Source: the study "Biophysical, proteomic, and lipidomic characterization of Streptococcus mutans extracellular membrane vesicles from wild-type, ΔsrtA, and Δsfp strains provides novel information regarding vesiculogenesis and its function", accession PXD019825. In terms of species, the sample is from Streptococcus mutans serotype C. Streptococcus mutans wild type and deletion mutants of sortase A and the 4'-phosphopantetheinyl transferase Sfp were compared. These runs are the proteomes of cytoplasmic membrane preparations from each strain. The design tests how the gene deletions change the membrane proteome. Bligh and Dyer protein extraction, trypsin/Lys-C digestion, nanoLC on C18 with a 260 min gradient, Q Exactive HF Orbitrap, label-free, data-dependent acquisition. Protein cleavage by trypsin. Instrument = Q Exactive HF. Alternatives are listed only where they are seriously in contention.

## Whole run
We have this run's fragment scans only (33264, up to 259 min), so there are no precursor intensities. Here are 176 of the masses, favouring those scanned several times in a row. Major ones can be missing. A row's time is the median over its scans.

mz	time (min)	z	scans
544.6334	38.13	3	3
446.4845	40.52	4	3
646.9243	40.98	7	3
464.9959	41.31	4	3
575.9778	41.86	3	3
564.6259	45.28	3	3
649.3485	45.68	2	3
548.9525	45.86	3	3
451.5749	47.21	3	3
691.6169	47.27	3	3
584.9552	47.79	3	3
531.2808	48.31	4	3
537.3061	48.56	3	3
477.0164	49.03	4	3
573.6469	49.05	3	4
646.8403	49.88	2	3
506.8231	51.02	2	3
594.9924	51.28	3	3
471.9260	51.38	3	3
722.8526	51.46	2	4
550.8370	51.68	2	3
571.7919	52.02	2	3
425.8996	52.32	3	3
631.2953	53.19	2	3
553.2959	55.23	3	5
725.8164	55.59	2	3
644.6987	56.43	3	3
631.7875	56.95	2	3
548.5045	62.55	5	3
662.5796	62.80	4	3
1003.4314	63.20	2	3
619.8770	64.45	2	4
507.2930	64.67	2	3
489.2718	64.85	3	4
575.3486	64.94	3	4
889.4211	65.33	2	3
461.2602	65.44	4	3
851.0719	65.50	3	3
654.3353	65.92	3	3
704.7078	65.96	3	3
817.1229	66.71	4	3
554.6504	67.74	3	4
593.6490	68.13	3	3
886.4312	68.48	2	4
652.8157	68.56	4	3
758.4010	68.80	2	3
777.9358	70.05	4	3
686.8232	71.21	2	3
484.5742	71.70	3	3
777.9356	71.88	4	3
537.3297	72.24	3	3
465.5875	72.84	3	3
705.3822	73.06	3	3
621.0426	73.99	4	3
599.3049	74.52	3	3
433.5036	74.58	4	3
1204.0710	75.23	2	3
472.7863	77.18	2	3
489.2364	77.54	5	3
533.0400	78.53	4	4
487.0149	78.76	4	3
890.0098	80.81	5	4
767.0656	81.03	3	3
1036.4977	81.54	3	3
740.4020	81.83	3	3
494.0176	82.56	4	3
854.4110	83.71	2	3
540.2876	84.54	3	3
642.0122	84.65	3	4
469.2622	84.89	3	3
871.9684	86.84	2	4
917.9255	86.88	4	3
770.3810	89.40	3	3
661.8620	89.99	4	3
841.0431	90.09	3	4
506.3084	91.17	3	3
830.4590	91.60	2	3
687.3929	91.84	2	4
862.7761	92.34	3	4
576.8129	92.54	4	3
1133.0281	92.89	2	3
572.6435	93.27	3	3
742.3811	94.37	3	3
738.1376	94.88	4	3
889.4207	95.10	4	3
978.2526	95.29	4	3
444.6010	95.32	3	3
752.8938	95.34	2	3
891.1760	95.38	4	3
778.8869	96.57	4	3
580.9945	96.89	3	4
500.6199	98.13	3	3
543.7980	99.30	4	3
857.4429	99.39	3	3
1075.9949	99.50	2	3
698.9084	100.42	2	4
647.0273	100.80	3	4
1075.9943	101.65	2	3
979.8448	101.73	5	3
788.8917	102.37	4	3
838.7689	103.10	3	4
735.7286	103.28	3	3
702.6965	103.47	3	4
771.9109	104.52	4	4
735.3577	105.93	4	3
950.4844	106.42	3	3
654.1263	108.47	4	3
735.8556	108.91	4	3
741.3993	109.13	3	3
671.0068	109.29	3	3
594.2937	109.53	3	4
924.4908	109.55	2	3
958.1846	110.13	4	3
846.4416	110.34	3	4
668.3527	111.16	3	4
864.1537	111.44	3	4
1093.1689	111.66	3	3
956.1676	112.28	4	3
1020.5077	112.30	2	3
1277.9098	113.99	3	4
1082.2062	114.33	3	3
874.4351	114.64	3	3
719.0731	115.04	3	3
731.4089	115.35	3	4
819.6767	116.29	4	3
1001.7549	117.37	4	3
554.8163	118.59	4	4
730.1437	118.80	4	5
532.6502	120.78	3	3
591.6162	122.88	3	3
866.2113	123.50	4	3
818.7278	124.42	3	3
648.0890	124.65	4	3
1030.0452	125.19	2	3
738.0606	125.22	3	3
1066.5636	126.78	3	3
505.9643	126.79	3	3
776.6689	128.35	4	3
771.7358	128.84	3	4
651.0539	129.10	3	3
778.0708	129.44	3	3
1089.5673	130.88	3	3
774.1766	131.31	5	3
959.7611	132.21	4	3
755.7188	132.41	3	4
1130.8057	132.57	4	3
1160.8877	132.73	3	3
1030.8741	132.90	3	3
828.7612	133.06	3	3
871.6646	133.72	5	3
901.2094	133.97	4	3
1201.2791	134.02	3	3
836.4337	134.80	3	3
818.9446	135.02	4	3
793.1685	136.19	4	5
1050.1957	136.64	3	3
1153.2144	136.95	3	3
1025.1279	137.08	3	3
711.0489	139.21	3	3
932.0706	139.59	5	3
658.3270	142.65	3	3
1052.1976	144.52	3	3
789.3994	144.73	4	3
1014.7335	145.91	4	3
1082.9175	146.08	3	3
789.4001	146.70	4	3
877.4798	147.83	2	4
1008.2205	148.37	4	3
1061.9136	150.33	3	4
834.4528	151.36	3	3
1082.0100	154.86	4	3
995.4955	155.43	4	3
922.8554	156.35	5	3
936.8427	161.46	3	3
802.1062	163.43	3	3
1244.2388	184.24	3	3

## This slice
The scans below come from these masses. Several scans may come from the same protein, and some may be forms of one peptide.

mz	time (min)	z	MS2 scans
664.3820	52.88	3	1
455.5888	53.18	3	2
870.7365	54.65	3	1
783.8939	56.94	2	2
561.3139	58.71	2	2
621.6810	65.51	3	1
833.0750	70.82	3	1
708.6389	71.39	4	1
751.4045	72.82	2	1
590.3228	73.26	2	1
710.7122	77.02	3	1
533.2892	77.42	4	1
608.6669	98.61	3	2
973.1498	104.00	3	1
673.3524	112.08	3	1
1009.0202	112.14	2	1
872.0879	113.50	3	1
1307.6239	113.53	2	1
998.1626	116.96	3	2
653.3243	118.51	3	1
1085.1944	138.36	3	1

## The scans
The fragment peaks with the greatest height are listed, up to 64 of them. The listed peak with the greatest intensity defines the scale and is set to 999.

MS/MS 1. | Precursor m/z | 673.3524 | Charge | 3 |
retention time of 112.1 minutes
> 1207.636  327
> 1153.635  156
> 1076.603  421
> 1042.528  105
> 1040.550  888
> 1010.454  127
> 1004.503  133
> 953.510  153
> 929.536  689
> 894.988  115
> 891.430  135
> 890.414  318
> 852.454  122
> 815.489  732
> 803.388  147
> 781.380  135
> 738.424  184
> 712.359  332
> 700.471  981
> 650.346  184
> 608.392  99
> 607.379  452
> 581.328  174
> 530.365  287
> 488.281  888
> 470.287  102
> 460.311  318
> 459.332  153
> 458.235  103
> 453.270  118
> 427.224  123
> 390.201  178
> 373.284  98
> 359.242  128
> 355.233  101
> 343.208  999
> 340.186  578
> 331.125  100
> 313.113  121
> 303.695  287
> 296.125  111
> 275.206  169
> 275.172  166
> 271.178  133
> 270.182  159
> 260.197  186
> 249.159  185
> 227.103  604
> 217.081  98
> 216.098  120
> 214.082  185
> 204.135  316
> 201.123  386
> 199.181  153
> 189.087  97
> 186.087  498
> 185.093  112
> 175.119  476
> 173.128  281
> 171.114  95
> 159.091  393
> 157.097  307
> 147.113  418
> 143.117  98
Interpreted peaks: y1 147.11 | b2 157.10 | y2 260.20 | b3 270.18 | y3 373.28 | y4 460.31 | y5 607.38 | y6 738.42 | y7 852.45 | y8 953.51 | y9 1040.55 | y10 1153.64
Peptide call: GVIYTDNTLSTNMFSILK via the M+1 peak
Match probability: 98%
Runners-up: none found

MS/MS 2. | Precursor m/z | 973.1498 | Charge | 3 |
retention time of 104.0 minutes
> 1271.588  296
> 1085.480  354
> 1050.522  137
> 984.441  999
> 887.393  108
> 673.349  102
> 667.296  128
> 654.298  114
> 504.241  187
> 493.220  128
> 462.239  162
Interpreted peaks: y4 504.24 | y5 667.30 | b6 673.35 | y7 887.39 | y8 984.44 | y9 1085.48 | y11 1271.59
Peptide call: ILPEGYYGNIELNGLSVTPGYYNNEK
Match probability: 90%
Runners-up: none found

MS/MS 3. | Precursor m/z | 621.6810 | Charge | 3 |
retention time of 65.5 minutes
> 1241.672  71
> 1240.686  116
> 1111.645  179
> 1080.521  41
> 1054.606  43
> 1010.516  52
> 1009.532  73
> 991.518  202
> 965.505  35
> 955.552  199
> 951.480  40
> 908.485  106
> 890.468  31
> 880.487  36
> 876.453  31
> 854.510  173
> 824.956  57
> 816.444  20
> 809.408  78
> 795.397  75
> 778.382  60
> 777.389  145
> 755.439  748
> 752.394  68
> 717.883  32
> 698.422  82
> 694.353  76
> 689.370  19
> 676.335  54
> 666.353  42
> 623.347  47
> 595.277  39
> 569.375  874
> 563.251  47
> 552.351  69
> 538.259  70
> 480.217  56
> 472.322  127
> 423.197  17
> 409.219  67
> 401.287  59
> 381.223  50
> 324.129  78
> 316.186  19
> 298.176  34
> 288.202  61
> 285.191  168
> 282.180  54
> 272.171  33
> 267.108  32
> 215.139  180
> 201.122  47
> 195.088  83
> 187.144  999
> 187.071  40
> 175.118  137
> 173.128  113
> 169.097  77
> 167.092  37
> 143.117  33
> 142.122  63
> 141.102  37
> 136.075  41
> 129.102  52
Interpreted peaks: internal PA-CO 141.10 | internal GH-CO 167.09 | internal PA 169.10 | internal VT-CO 173.13 | y1 175.12 | internal EG 187.07 | a2 187.14 | internal GH 195.09 | internal VT 201.12 | b2 215.14 | internal HE 267.11 | internal PAI 282.18 | y5++ 285.19 | y2 288.20 | b3-H2O 298.18 | b3 316.19 | internal GHE 324.13 | y3 401.29 | internal TIGH 409.22 | internal HEGV 423.20 | y4 472.32 | y5-NH3 552.35 | y5 569.38 | b6 623.35 | y13++ 689.37 | y6 698.42 | y14++ 717.88 | b7 752.39 | y7 755.44 | b8 809.41 | y16-NH3++ 816.44 | y16++ 824.96 | y8 854.51 | a9 880.49 | b9-H2O 890.47 | b9 908.49 | y9 955.55 | b10-H2O 991.52 | b10 1009.53 | y10 1054.61 | y11 1111.65 | y12 1240.69
Peptide call: TITIGHEGVTVGEPAIIR
Match probability: 99%
Runners-up: none found

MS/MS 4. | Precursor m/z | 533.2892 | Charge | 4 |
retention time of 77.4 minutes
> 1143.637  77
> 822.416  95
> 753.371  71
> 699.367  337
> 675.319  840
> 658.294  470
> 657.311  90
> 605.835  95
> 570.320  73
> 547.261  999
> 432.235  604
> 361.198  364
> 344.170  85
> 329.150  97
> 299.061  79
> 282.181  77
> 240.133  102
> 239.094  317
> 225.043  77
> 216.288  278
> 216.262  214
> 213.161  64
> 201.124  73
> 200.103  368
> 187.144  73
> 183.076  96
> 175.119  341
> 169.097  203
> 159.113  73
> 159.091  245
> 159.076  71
Interpreted peaks: Imm-W 159.09 | internal PA 169.10 | y1 175.12 | b2-NH3 183.08 | b2 200.10 | internal LS 201.12 | internal PAL 282.18 | y2-NH3 344.17 | y2 361.20 | y3 432.24 | y4 547.26 | b5 570.32 | y5-H2O 657.31 | y5-NH3 658.29 | y5 675.32 | b6 699.37
Peptide call: AQEKIEKPALSFLQDAWR
Match probability: 99%
Runners-up: none found

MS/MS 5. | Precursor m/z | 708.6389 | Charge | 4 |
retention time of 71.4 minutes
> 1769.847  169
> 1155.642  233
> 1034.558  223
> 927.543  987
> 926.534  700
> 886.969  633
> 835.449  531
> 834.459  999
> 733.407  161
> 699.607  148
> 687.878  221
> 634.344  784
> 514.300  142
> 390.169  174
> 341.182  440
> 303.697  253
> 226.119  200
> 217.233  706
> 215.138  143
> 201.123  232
Interpreted peaks: internal PDK 341.18 | b5 514.30 | y6 634.34 | y13++ 687.88 | y7 733.41 | y8 834.46 | y17++ 886.97 | y10 1034.56
Peptide call: ANKVTIFNGLGQVNPDKTVTVGSETIK via the M+1 peak
Match probability: 75%
Runners-up: ANKVTIFN[Deamidated]GLGQVNPDKTVTVGSETIK 10%
A deamidated peptide is hard to tell from a heavier isotope of the unmodified one.

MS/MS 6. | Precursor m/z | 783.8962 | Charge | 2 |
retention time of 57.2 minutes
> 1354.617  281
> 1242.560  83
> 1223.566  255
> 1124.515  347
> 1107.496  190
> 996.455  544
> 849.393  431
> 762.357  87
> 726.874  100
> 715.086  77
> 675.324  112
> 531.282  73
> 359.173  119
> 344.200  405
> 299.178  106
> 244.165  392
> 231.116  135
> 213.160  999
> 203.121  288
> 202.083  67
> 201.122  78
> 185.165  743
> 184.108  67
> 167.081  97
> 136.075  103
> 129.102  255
Interpreted peaks: y1-H2O 129.10 | a2 185.17 | internal VM-CO 203.12 | b2 213.16 | internal VM 231.12 | y2 244.17 | b3 344.20 | internal MVQ 359.17 | y5 531.28 | y7 675.32 | y8 762.36 | y9 849.39 | y10 996.46 | y11-NH3 1107.50 | y11 1124.52 | y12 1223.57 | y13 1354.62
Peptide call: IVMVQFSSGSTGEPK
Match probability: 99%
Runners-up: none found

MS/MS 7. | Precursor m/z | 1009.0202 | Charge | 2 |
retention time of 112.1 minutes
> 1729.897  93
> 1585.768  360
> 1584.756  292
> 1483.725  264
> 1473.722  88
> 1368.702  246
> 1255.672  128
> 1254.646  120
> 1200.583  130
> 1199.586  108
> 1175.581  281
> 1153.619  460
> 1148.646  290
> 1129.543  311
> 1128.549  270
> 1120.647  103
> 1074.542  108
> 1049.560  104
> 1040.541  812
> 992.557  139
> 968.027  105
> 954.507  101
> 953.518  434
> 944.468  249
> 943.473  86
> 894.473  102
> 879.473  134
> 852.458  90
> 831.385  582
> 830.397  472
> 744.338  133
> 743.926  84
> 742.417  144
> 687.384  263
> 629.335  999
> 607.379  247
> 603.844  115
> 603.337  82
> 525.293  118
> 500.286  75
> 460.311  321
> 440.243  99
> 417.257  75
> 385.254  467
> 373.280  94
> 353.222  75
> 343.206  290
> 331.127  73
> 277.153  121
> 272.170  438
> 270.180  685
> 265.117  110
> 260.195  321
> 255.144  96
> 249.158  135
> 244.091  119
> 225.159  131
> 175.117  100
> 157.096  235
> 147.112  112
Interpreted peaks: y1 147.11 | b2 157.10 | y2 260.20 | b3 270.18 | y3 373.28 | y4 460.31 | y5 607.38 | y7 852.46 | y8 953.52 | y9 1040.54 | y10 1153.62 | y12 1368.70 | y13 1483.73
Peptide call: GVIYTDNTLSTNMFSILK
Match probability: 99%
Runners-up: none found

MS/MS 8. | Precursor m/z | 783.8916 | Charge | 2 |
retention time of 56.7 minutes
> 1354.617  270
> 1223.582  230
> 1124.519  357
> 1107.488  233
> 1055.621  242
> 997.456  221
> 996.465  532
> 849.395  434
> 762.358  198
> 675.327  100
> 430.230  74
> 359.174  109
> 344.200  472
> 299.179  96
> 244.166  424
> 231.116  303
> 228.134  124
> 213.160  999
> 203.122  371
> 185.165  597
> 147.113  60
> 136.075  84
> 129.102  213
Same precursor as scan 6. Recurring here: that scan's y2, y7, y8, y9, y10, y11, y12 and y13.
Interpreted peaks: y1-H2O 129.10 | y1 147.11 | a2 185.17 | internal VM-CO 203.12 | b2 213.16 | internal VQ 228.13 | internal VM 231.12 | y2 244.17 | b3 344.20 | internal MVQ 359.17 | y4 430.23 | y7 675.33 | y8 762.36 | y9 849.40 | y10 996.47 | y11-NH3 1107.49 | y11 1124.52 | y12 1223.58 | y13 1354.62
Peptide call: IVMVQFSSGSTGEPK
Match probability: 99%
Runners-up: none found

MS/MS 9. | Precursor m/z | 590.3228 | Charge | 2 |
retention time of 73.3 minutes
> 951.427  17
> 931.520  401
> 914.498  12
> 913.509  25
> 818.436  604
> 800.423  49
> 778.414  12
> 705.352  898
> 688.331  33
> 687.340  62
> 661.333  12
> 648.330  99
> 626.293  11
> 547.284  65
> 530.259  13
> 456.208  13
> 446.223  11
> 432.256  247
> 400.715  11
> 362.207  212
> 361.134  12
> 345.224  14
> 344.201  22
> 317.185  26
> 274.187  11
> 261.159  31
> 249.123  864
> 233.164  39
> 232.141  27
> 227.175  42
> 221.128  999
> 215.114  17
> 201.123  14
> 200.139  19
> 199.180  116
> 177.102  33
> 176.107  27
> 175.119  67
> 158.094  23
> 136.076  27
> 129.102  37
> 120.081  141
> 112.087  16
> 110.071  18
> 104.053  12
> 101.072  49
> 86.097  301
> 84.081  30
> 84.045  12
Interpreted peaks: Imm-L/I 86.10 | Imm-R-NH3 112.09 | Imm-F 120.08 | y1-NH3 158.09 | y1 175.12 | internal LL-CO 199.18 | internal SL 201.12 | y2-NH3 215.11 | a2 221.13 | internal LL 227.18 | y2 232.14 | internal FL-CO 233.16 | b2 249.12 | internal FL 261.16 | b3-H2O 344.20 | y3 345.22 | internal GTDS 361.13 | b3 362.21 | y8-H2O++ 400.72 | y4 432.26 | y5-NH3 530.26 | y5 547.28 | y6 648.33 | y7-H2O 687.34 | y7-NH3 688.33 | y7 705.35 | y8-H2O 800.42 | y8 818.44 | y9-H2O 913.51 | y9-NH3 914.50 | y9 931.52
Peptide call: TFLLGTDSLGR
Match probability: 99%
Runners-up: none found

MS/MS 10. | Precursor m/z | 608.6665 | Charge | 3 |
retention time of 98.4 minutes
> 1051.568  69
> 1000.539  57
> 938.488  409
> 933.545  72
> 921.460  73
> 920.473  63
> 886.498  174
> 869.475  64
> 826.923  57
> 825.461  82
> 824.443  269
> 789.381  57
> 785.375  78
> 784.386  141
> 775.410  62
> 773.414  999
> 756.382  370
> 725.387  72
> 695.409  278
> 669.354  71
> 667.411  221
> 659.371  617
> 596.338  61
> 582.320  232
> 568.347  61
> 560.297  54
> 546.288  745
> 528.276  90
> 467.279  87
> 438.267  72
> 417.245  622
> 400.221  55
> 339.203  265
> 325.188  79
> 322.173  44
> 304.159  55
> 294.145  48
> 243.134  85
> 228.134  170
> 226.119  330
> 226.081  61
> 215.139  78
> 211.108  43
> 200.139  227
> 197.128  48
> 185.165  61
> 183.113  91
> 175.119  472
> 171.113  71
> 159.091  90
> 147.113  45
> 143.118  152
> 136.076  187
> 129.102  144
Interpreted peaks: internal GL-CO 143.12 | internal GL 171.11 | y1 175.12 | b2 197.13 | internal NL-CO 200.14 | internal LE-CO 215.14 | internal PQ 226.12 | internal NL 228.13 | internal LE 243.13 | y2 304.16 | b3 325.19 | internal PQL 339.20 | y3-NH3 400.22 | y3 417.25 | b4 438.27 | y4-H2O 528.28 | y4 546.29 | b6 582.32 | internal PQLSGL 596.34 | y5 659.37 | a7 667.41 | b7 695.41 | y6-NH3 756.38 | y6 773.41 | b8 824.44 | y7-NH3 869.48 | y7 886.50 | b9-H2O 920.47 | b9-NH3 921.46 | b9 938.49 | y8 1000.54 | b10 1051.57
Peptide call: VPQLSGLENLNLELER
Match probability: 98%
Runners-up: none found

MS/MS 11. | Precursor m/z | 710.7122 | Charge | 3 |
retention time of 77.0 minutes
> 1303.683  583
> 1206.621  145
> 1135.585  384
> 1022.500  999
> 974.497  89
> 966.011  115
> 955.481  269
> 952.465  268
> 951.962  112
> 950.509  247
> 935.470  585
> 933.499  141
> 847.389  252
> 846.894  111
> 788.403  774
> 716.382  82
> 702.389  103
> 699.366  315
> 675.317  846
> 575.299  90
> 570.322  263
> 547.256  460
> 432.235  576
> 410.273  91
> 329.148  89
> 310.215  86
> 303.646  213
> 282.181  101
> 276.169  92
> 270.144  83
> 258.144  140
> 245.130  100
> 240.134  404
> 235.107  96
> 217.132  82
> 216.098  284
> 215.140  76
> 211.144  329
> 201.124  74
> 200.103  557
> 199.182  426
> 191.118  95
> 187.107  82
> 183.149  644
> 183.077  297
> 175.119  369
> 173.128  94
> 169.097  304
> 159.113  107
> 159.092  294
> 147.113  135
Same neutral mass as scan 4, in a different charge state and at about the same time. Recurring here: that scan's b2, b5, b6, y1, y3, y4 and y5.
Interpreted peaks: Imm-W 159.09 | internal PA 169.10 | internal LS-CO 173.13 | y1 175.12 | b2-NH3 183.08 | b2 200.10 | internal LS 201.12 | internal SF 235.11 | internal EK-H2O 240.13 | internal EK 258.14 | internal PAL 282.18 | b3 329.15 | internal KPAL 410.27 | y3 432.24 | y4 547.26 | b5 570.32 | y5 675.32 | b6 699.37 | y12++ 716.38 | y6 788.40 | y7 935.47 | y16++ 966.01 | y8 1022.50 | y9 1135.59 | y10 1206.62 | y11 1303.68
Peptide call: AQEKIEKPALSFLQDAWR
Match probability: 90%
Runners-up: none found

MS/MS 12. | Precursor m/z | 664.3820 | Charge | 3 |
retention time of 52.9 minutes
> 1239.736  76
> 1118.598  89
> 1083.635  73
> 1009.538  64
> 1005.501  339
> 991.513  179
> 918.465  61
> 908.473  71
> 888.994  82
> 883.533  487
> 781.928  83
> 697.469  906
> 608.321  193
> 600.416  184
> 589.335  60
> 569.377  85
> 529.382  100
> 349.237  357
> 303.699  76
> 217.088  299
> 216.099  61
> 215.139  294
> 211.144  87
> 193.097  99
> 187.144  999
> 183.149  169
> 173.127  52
Compared with scan 3, the neutral mass is about 128.10 Da heavier. The peaks in common include that scan's b2, b9 and b10. Moved by the same mass, divided by the ion's charge: scan 3's y3 to 529.38 (y4 here), y4 to 600.42 (y5 here), y5 to 697.47 (y6 here), y5++ to 349.24 (y6++ here), y7 to 883.53 (y8 here).
Interpreted peaks: a2 187.14 | b2 215.14 | y6++ 349.24 | y4 529.38 | y5 600.42 | y6 697.47 | y15++ 781.93 | y8 883.53 | y17++ 888.99 | b9 908.47 | b10-H2O 991.51 | b10 1009.54 | y10 1083.64 | y12 1239.74
Peptide call: TITIGHEGVTVGEPAIIRK
Match probability: 99%
Runners-up: none found

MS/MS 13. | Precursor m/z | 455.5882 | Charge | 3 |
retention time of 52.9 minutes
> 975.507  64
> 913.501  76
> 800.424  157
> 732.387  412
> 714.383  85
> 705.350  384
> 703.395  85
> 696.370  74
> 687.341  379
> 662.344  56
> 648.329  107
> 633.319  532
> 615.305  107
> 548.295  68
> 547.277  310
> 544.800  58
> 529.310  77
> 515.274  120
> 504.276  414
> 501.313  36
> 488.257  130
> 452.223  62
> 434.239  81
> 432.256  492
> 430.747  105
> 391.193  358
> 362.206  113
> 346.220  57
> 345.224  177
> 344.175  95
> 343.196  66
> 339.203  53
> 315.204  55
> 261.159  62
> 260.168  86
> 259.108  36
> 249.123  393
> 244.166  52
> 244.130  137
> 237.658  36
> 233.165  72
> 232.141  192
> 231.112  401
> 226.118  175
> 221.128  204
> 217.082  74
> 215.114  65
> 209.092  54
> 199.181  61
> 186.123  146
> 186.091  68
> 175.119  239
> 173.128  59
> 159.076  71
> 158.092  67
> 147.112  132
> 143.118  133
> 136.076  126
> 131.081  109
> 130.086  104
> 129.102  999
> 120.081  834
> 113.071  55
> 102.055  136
Relative to scan 9, the neutral mass is about 185.11 Da heavier. Recurring here: that scan's y1, y2, y3, y4, y5, y6 and y7. Moved by the same mass: that scan's b2 to 434.24 (b4 here).
Interpreted peaks: Imm-F 120.08 | y1-NH3 158.09 | y1 175.12 | b2 186.12 | y2-NH3 215.11 | y2 232.14 | y7-H2O++ 344.18 | y3 345.22 | internal TFL 362.21 | y4 432.26 | b4 434.24 | b5-H2O 529.31 | y5 547.28 | y6 648.33 | y7-H2O 687.34 | y7 705.35 | y8-H2O 800.42 | y9-H2O 913.50
Peptide call: GKTFLLGTDSLGR
Match probability: 99%
Runners-up: none found
Probably co-isolated: EFLDKVELSER/3 at m/z 455.57, with y3 391.19 | y4 504.28 | b5 633.32 | b6 732.39 | y8 975.51

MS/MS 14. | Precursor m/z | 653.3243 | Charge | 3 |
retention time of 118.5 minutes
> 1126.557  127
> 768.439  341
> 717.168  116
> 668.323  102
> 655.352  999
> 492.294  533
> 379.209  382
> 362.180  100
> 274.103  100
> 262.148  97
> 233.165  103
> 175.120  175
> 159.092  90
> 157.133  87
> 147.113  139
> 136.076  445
Interpreted peaks: Imm-Y 136.08 | y1 175.12 | b3 274.10 | y3-NH3 362.18 | y3 379.21 | y4 492.29 | y5 655.35 | b7-NH3 668.32 | y6 768.44 | y9 1126.56
Peptide call: TGDQGLIFDNELYIFGR
Match probability: 90%
Runners-up: none found

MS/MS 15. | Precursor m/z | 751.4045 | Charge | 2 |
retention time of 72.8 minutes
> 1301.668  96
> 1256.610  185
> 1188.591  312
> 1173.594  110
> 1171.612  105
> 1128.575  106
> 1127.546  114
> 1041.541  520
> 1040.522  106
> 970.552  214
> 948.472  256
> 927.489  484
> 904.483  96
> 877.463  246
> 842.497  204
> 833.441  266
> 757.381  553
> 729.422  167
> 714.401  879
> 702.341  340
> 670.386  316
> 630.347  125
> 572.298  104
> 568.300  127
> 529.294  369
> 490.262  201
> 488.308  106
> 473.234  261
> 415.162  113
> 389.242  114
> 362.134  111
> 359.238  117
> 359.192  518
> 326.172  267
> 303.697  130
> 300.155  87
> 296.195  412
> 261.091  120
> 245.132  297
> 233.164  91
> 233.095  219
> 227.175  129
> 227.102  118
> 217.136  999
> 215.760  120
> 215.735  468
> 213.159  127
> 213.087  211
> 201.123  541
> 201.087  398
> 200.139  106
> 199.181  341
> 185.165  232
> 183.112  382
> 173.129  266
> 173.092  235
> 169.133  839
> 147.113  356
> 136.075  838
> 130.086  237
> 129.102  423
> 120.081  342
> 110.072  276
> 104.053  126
Interpreted peaks: Imm-F 120.08 | y1-H2O 129.10 | y1-NH3 130.09 | y1 147.11 | a2 173.13 | b2-H2O 183.11 | b2 201.12 | b3-H2O 296.20 | y3 359.19 | y4 473.23 | y5 572.30 | y7 757.38 | y9 927.49 | y10 1041.54 | y11 1188.59 | y12 1301.67
Peptide call: VTIFNGLGQVNPDK
Match probability: 99%
Runners-up: none found
Probably co-isolated: IMESYYPEVLEK/2 at m/z 750.87, with b2 245.13 | y4 488.31 | y6 714.40 | y7 877.46 | y8 1040.52

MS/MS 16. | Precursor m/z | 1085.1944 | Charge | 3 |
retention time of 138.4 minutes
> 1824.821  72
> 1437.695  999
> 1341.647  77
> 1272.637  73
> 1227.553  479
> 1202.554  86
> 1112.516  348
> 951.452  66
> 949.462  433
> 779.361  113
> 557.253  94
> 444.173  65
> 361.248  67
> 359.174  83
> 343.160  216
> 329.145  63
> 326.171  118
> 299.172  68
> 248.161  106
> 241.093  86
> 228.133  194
Interpreted peaks: b2 228.13 | y2 248.16 | internal PID 326.17 | internal NDV 329.15 | b3 343.16 | internal INM 359.17 | y3 361.25 | internal NDVD 444.17 | b5 557.25 | y6 779.36 | y8 949.46 | y9 1112.52 | b11 1202.55 | y10 1227.55 | y12 1437.70 | y16 1824.82
Peptide call: INDVDLSSINMIINGSEPIDYGLC[Carbamidomethyl]EELTK via the M+1 peak
Match probability: 80%
Runners-up: INDVDLSSINMIIN[Deamidated]GSEPIDYGLC[Carbamidomethyl]EELTK 5%
A deamidated peptide is hard to tell from a heavier isotope of the unmodified one.

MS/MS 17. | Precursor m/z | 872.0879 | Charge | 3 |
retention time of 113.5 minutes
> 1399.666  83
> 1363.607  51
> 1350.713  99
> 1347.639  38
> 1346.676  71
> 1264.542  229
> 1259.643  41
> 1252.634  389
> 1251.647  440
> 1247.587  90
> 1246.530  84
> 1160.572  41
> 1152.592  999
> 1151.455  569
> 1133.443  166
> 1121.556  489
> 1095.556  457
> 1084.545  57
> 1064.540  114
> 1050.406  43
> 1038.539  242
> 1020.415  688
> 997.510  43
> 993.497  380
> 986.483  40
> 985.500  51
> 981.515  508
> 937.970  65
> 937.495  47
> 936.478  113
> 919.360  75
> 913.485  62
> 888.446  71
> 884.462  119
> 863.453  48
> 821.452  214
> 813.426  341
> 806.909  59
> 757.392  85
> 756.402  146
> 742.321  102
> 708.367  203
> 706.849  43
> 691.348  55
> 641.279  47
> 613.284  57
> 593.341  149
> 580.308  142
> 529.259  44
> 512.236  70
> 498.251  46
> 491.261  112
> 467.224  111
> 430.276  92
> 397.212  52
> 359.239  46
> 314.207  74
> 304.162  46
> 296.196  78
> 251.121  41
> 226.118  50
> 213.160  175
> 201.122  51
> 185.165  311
Interpreted peaks: internal GPA 226.12 | y3 359.24 | y4 430.28 | y9++ 491.26 | b5 498.25 | internal PLADD 512.24 | y5 593.34 | b6 613.28 | internal PLADDE 641.28 | b7 742.32 | y6 756.40 | y7 813.43 | y8 884.46 | y9 981.52 | b9 1020.42 | y10 1038.54 | y11 1095.56 | b10-H2O 1133.44 | b10 1151.46 | y12 1152.59 | b11-H2O 1246.53 | y13 1251.65 | b11 1264.54 | y14 1350.71 | b12 1363.61
Peptide call: TPLADDEYDMIVVGGGPAGYYAAIR
Match probability: 99%
Runners-up: none found
Probably co-isolated: VITVDNVSPLLDHHNAVYVFMGAGDIQLYER/4 at m/z 872.19, with b2 213.16 | y2 304.16 | b3 314.21 | y3 467.22 | y4 580.31 | y5 708.37 | y6 821.45 | y7 936.48 | y8 993.50 | y9 1064.54 | y10 1121.56 | y12 1399.67

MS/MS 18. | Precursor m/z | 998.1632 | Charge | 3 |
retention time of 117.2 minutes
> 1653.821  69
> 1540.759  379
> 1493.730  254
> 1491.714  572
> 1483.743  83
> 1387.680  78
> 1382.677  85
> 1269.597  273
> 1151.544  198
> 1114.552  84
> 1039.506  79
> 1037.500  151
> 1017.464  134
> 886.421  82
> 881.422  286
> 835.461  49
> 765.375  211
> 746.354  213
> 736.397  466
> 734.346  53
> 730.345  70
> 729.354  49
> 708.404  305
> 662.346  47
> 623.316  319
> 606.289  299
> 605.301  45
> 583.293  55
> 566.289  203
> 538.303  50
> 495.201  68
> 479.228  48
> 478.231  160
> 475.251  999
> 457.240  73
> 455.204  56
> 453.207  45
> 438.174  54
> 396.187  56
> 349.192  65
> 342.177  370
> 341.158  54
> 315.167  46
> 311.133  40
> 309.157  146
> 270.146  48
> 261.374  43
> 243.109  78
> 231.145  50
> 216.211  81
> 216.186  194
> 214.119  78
Interpreted peaks: b3-H2O 270.15 | internal PPN 309.16 | internal SNL 315.17 | internal PGW 341.16 | internal PPNS 396.19 | internal PPNSG 453.21 | internal PGWN 455.20 | y5-H2O 457.24 | y5 475.25 | internal YSNL 478.23 | internal PPNSGL 566.29 | y6 606.29 | y7 734.35 | y14++ 746.35 | b7 765.38 | y8 881.42 | y10 1037.50 | y11 1151.54 | b14 1387.68 | b15-NH3 1483.74 | y14 1491.71
Peptide call: VSTYSNLPPNSGLGIPGWNGVFQMPGSSK via the M+1 peak
Match probability: 90%
Runners-up: none found

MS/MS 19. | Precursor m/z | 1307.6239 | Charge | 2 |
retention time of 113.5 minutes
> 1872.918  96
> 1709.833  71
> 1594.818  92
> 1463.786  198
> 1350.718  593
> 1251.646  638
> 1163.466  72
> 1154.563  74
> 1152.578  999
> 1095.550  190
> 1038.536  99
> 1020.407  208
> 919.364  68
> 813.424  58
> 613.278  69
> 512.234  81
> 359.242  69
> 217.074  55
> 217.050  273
The same neutral mass as scan 17, at another charge and at about the same time. Shared peaks include that scan's b9, y3, y7, y10, y11, y12, y13 and y14.
Interpreted peaks: y3 359.24 | internal PLADD 512.23 | b6 613.28 | y7 813.42 | b9 1020.41 | y10 1038.54 | y11 1095.55 | y12 1152.58 | y13 1251.65 | y14 1350.72 | y15 1463.79 | y16 1594.82 | y18 1872.92
Peptide call: TPLADDEYDMIVVGGGPAGYYAAIR
Match probability: 90%
Runners-up: none found

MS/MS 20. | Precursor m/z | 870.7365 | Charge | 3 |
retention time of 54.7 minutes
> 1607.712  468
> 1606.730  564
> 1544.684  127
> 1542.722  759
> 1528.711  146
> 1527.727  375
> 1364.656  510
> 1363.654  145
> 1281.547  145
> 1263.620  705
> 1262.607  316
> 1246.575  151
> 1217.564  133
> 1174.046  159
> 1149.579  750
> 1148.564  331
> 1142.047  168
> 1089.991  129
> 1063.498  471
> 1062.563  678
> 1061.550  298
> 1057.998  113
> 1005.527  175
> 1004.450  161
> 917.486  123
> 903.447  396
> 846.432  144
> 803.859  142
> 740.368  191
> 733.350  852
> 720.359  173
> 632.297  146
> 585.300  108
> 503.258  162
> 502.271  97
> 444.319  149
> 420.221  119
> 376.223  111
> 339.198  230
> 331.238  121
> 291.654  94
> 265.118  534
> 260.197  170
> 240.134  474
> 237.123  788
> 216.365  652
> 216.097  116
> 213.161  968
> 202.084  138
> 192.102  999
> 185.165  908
Interpreted peaks: a2 237.12 | internal PAA 240.13 | b2 265.12 | y4 503.26 | b6-H2O 585.30 | y5 632.30 | y6 733.35 | y14++ 803.86 | y7 846.43 | y8 903.45 | y17++ 1004.45 | y9 1063.50 | b21-H2O++ 1174.05 | y11-CH4SO 1217.56 | y11 1281.55 | y14-CH4SO 1542.72 | y14 1606.73
Peptide call: YTPAAVYTHPEVAM[Oxidation]C[Carbamidomethyl]GITEEQAR
Match probability: 90%
Runners-up: none found

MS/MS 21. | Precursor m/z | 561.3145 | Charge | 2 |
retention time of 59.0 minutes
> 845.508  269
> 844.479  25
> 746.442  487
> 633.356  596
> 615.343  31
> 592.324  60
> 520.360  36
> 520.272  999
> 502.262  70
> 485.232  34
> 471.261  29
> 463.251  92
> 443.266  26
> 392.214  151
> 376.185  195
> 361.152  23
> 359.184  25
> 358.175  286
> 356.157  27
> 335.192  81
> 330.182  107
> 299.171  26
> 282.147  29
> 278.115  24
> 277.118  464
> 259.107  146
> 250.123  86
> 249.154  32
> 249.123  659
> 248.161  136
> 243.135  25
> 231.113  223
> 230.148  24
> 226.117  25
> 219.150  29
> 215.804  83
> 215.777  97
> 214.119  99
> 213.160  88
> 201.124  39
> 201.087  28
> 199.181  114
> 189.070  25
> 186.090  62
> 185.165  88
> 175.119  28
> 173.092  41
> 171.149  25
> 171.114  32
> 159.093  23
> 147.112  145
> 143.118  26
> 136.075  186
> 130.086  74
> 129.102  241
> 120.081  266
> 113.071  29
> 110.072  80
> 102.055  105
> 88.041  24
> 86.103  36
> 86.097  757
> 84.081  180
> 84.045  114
Interpreted peaks: Imm-E-H2O 84.05 | Imm-K-NH3 84.08 | Imm-L/I 86.10 | a1 102.06 | Imm-F 120.08 | y1-H2O 129.10 | y1-NH3 130.09 | internal IG-CO 143.12 | y1 147.11 | internal IG 171.11 | internal VL-CO 185.17 | internal VL 213.16 | y2-H2O 230.15 | y2 248.16 | a2 249.12 | b2-H2O 259.11 | b2 277.12 | internal IGAG 299.17 | y3 335.19 | b3-H2O 358.18 | b3 376.19 | y4 392.21 | y5 463.25 | b4-H2O 471.26 | y6-H2O 502.26 | y6 520.27 | y7-H2O 615.34 | y7 633.36 | y8 746.44 | y9 845.51
Peptide call: EFVLIGAGSTK
Match probability: 99%
Runners-up: none found

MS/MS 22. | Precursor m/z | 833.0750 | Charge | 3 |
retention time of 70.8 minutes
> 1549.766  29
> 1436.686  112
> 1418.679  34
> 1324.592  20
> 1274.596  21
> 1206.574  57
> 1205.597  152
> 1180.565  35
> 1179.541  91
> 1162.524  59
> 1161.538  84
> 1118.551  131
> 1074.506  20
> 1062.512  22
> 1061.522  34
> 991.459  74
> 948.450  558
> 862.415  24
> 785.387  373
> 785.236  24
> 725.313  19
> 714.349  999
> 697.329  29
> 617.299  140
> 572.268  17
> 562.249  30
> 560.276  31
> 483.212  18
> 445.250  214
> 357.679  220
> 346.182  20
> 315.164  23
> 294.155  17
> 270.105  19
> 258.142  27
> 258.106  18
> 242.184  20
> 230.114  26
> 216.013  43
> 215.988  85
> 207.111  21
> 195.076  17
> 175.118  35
Interpreted peaks: y1 175.12 | internal QE-CO 230.11 | b2 242.18 | internal QE 258.11 | internal ISG 258.14 | internal PGD 270.11 | y3 346.18 | y7++ 357.68 | y4 445.25 | y5 560.28 | y6 617.30 | y7-NH3 697.33 | y7 714.35 | y8 785.39 | y9 948.45 | b8 991.46 | y10 1061.52 | b9-H2O 1074.51 | y11 1118.55 | b10-H2O 1161.54 | b10-NH3 1162.52 | b10 1179.54 | y12 1205.60 | b13-H2O 1418.68 | b13 1436.69 | b14 1549.77
Peptide call: IKVDDYQETSISGIYAPGDVNGR
Match probability: 99%
Runners-up: none found

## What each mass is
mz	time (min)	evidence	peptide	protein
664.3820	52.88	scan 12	TITIGHEGVTVGEPAIIRK	Peptide synthetase (Q8DTJ2)
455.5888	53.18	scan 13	GKTFLLGTDSLGR	ABC transporter permease (A0AAX1K0T4)
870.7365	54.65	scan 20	YTPAAVYTHPEVAM[Oxidation]C[Carbamidomethyl]GITEEQAR	adhD
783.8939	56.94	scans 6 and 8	IVMVQFSSGSTGEPK	Peptide synthetase (Q8DTJ2)
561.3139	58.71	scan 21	EFVLIGAGSTK	ABC transporter permease (A0AAX1K0T4)
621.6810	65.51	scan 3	TITIGHEGVTVGEPAIIR	Peptide synthetase (Q8DTJ2)
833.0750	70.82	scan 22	IKVDDYQETSISGIYAPGDVNGR	adhD
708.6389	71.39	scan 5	ANKVTIFNGLGQVNPDKTVTVGSETIK via the M+1 peak (uncertain)	adhD
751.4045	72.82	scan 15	VTIFNGLGQVNPDK	adhD
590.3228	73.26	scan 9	TFLLGTDSLGR	ABC transporter permease (A0AAX1K0T4)
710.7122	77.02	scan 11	AQEKIEKPALSFLQDAWR	ABC transporter permease (A0AAX1K0T4)
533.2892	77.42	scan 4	AQEKIEKPALSFLQDAWR	ABC transporter permease (A0AAX1K0T4)
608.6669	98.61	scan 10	VPQLSGLENLNLELER	adhD
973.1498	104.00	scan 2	ILPEGYYGNIELNGLSVTPGYYNNEK	Peptide synthetase (Q8DTJ2)
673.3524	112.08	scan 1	GVIYTDNTLSTNMFSILK via the M+1 peak	Peptide synthetase (Q8DTJ2)
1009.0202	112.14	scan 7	GVIYTDNTLSTNMFSILK	Peptide synthetase (Q8DTJ2)
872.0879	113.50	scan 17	TPLADDEYDMIVVGGGPAGYYAAIR	adhD
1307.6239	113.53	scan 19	TPLADDEYDMIVVGGGPAGYYAAIR	adhD
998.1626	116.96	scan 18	VSTYSNLPPNSGLGIPGWNGVFQMPGSSK via the M+1 peak	ABC transporter permease (A0AAX1K0T4)
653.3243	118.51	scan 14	TGDQGLIFDNELYIFGR	Peptide synthetase (Q8DTJ2)
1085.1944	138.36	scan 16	INDVDLSSINMIINGSEPIDYGLC[Carbamidomethyl]EELTK via the M+1 peak (uncertain)	Peptide synthetase (Q8DTJ2)

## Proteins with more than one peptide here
- Scans 1, 2, 3, 6, 7, 8, 12, 14 and 16: 7 peptides of Peptide synthetase (SMU_1345c, Q8DTJ2). These scans cover residues 147-179, 261-289, 325-343, 371-396 and 410-426 of its 633 residues.
- Scans 4, 9, 11, 13, 18 and 21: 5 peptides of ABC transporter permease (IGS65_006540, A0AAX1K0T4). These scans cover residues 7-35, 77-105 and 118-130 of its 343 residues.
- Scans 5, 10, 15, 17, 19, 20 and 22: 6 peptides of Dihydrolipoyl dehydrogenase (adhD, Q8DWD4). These scans cover residues 118-142, 226-252, 386-401, 404-426 and 456-478 of its 581 residues.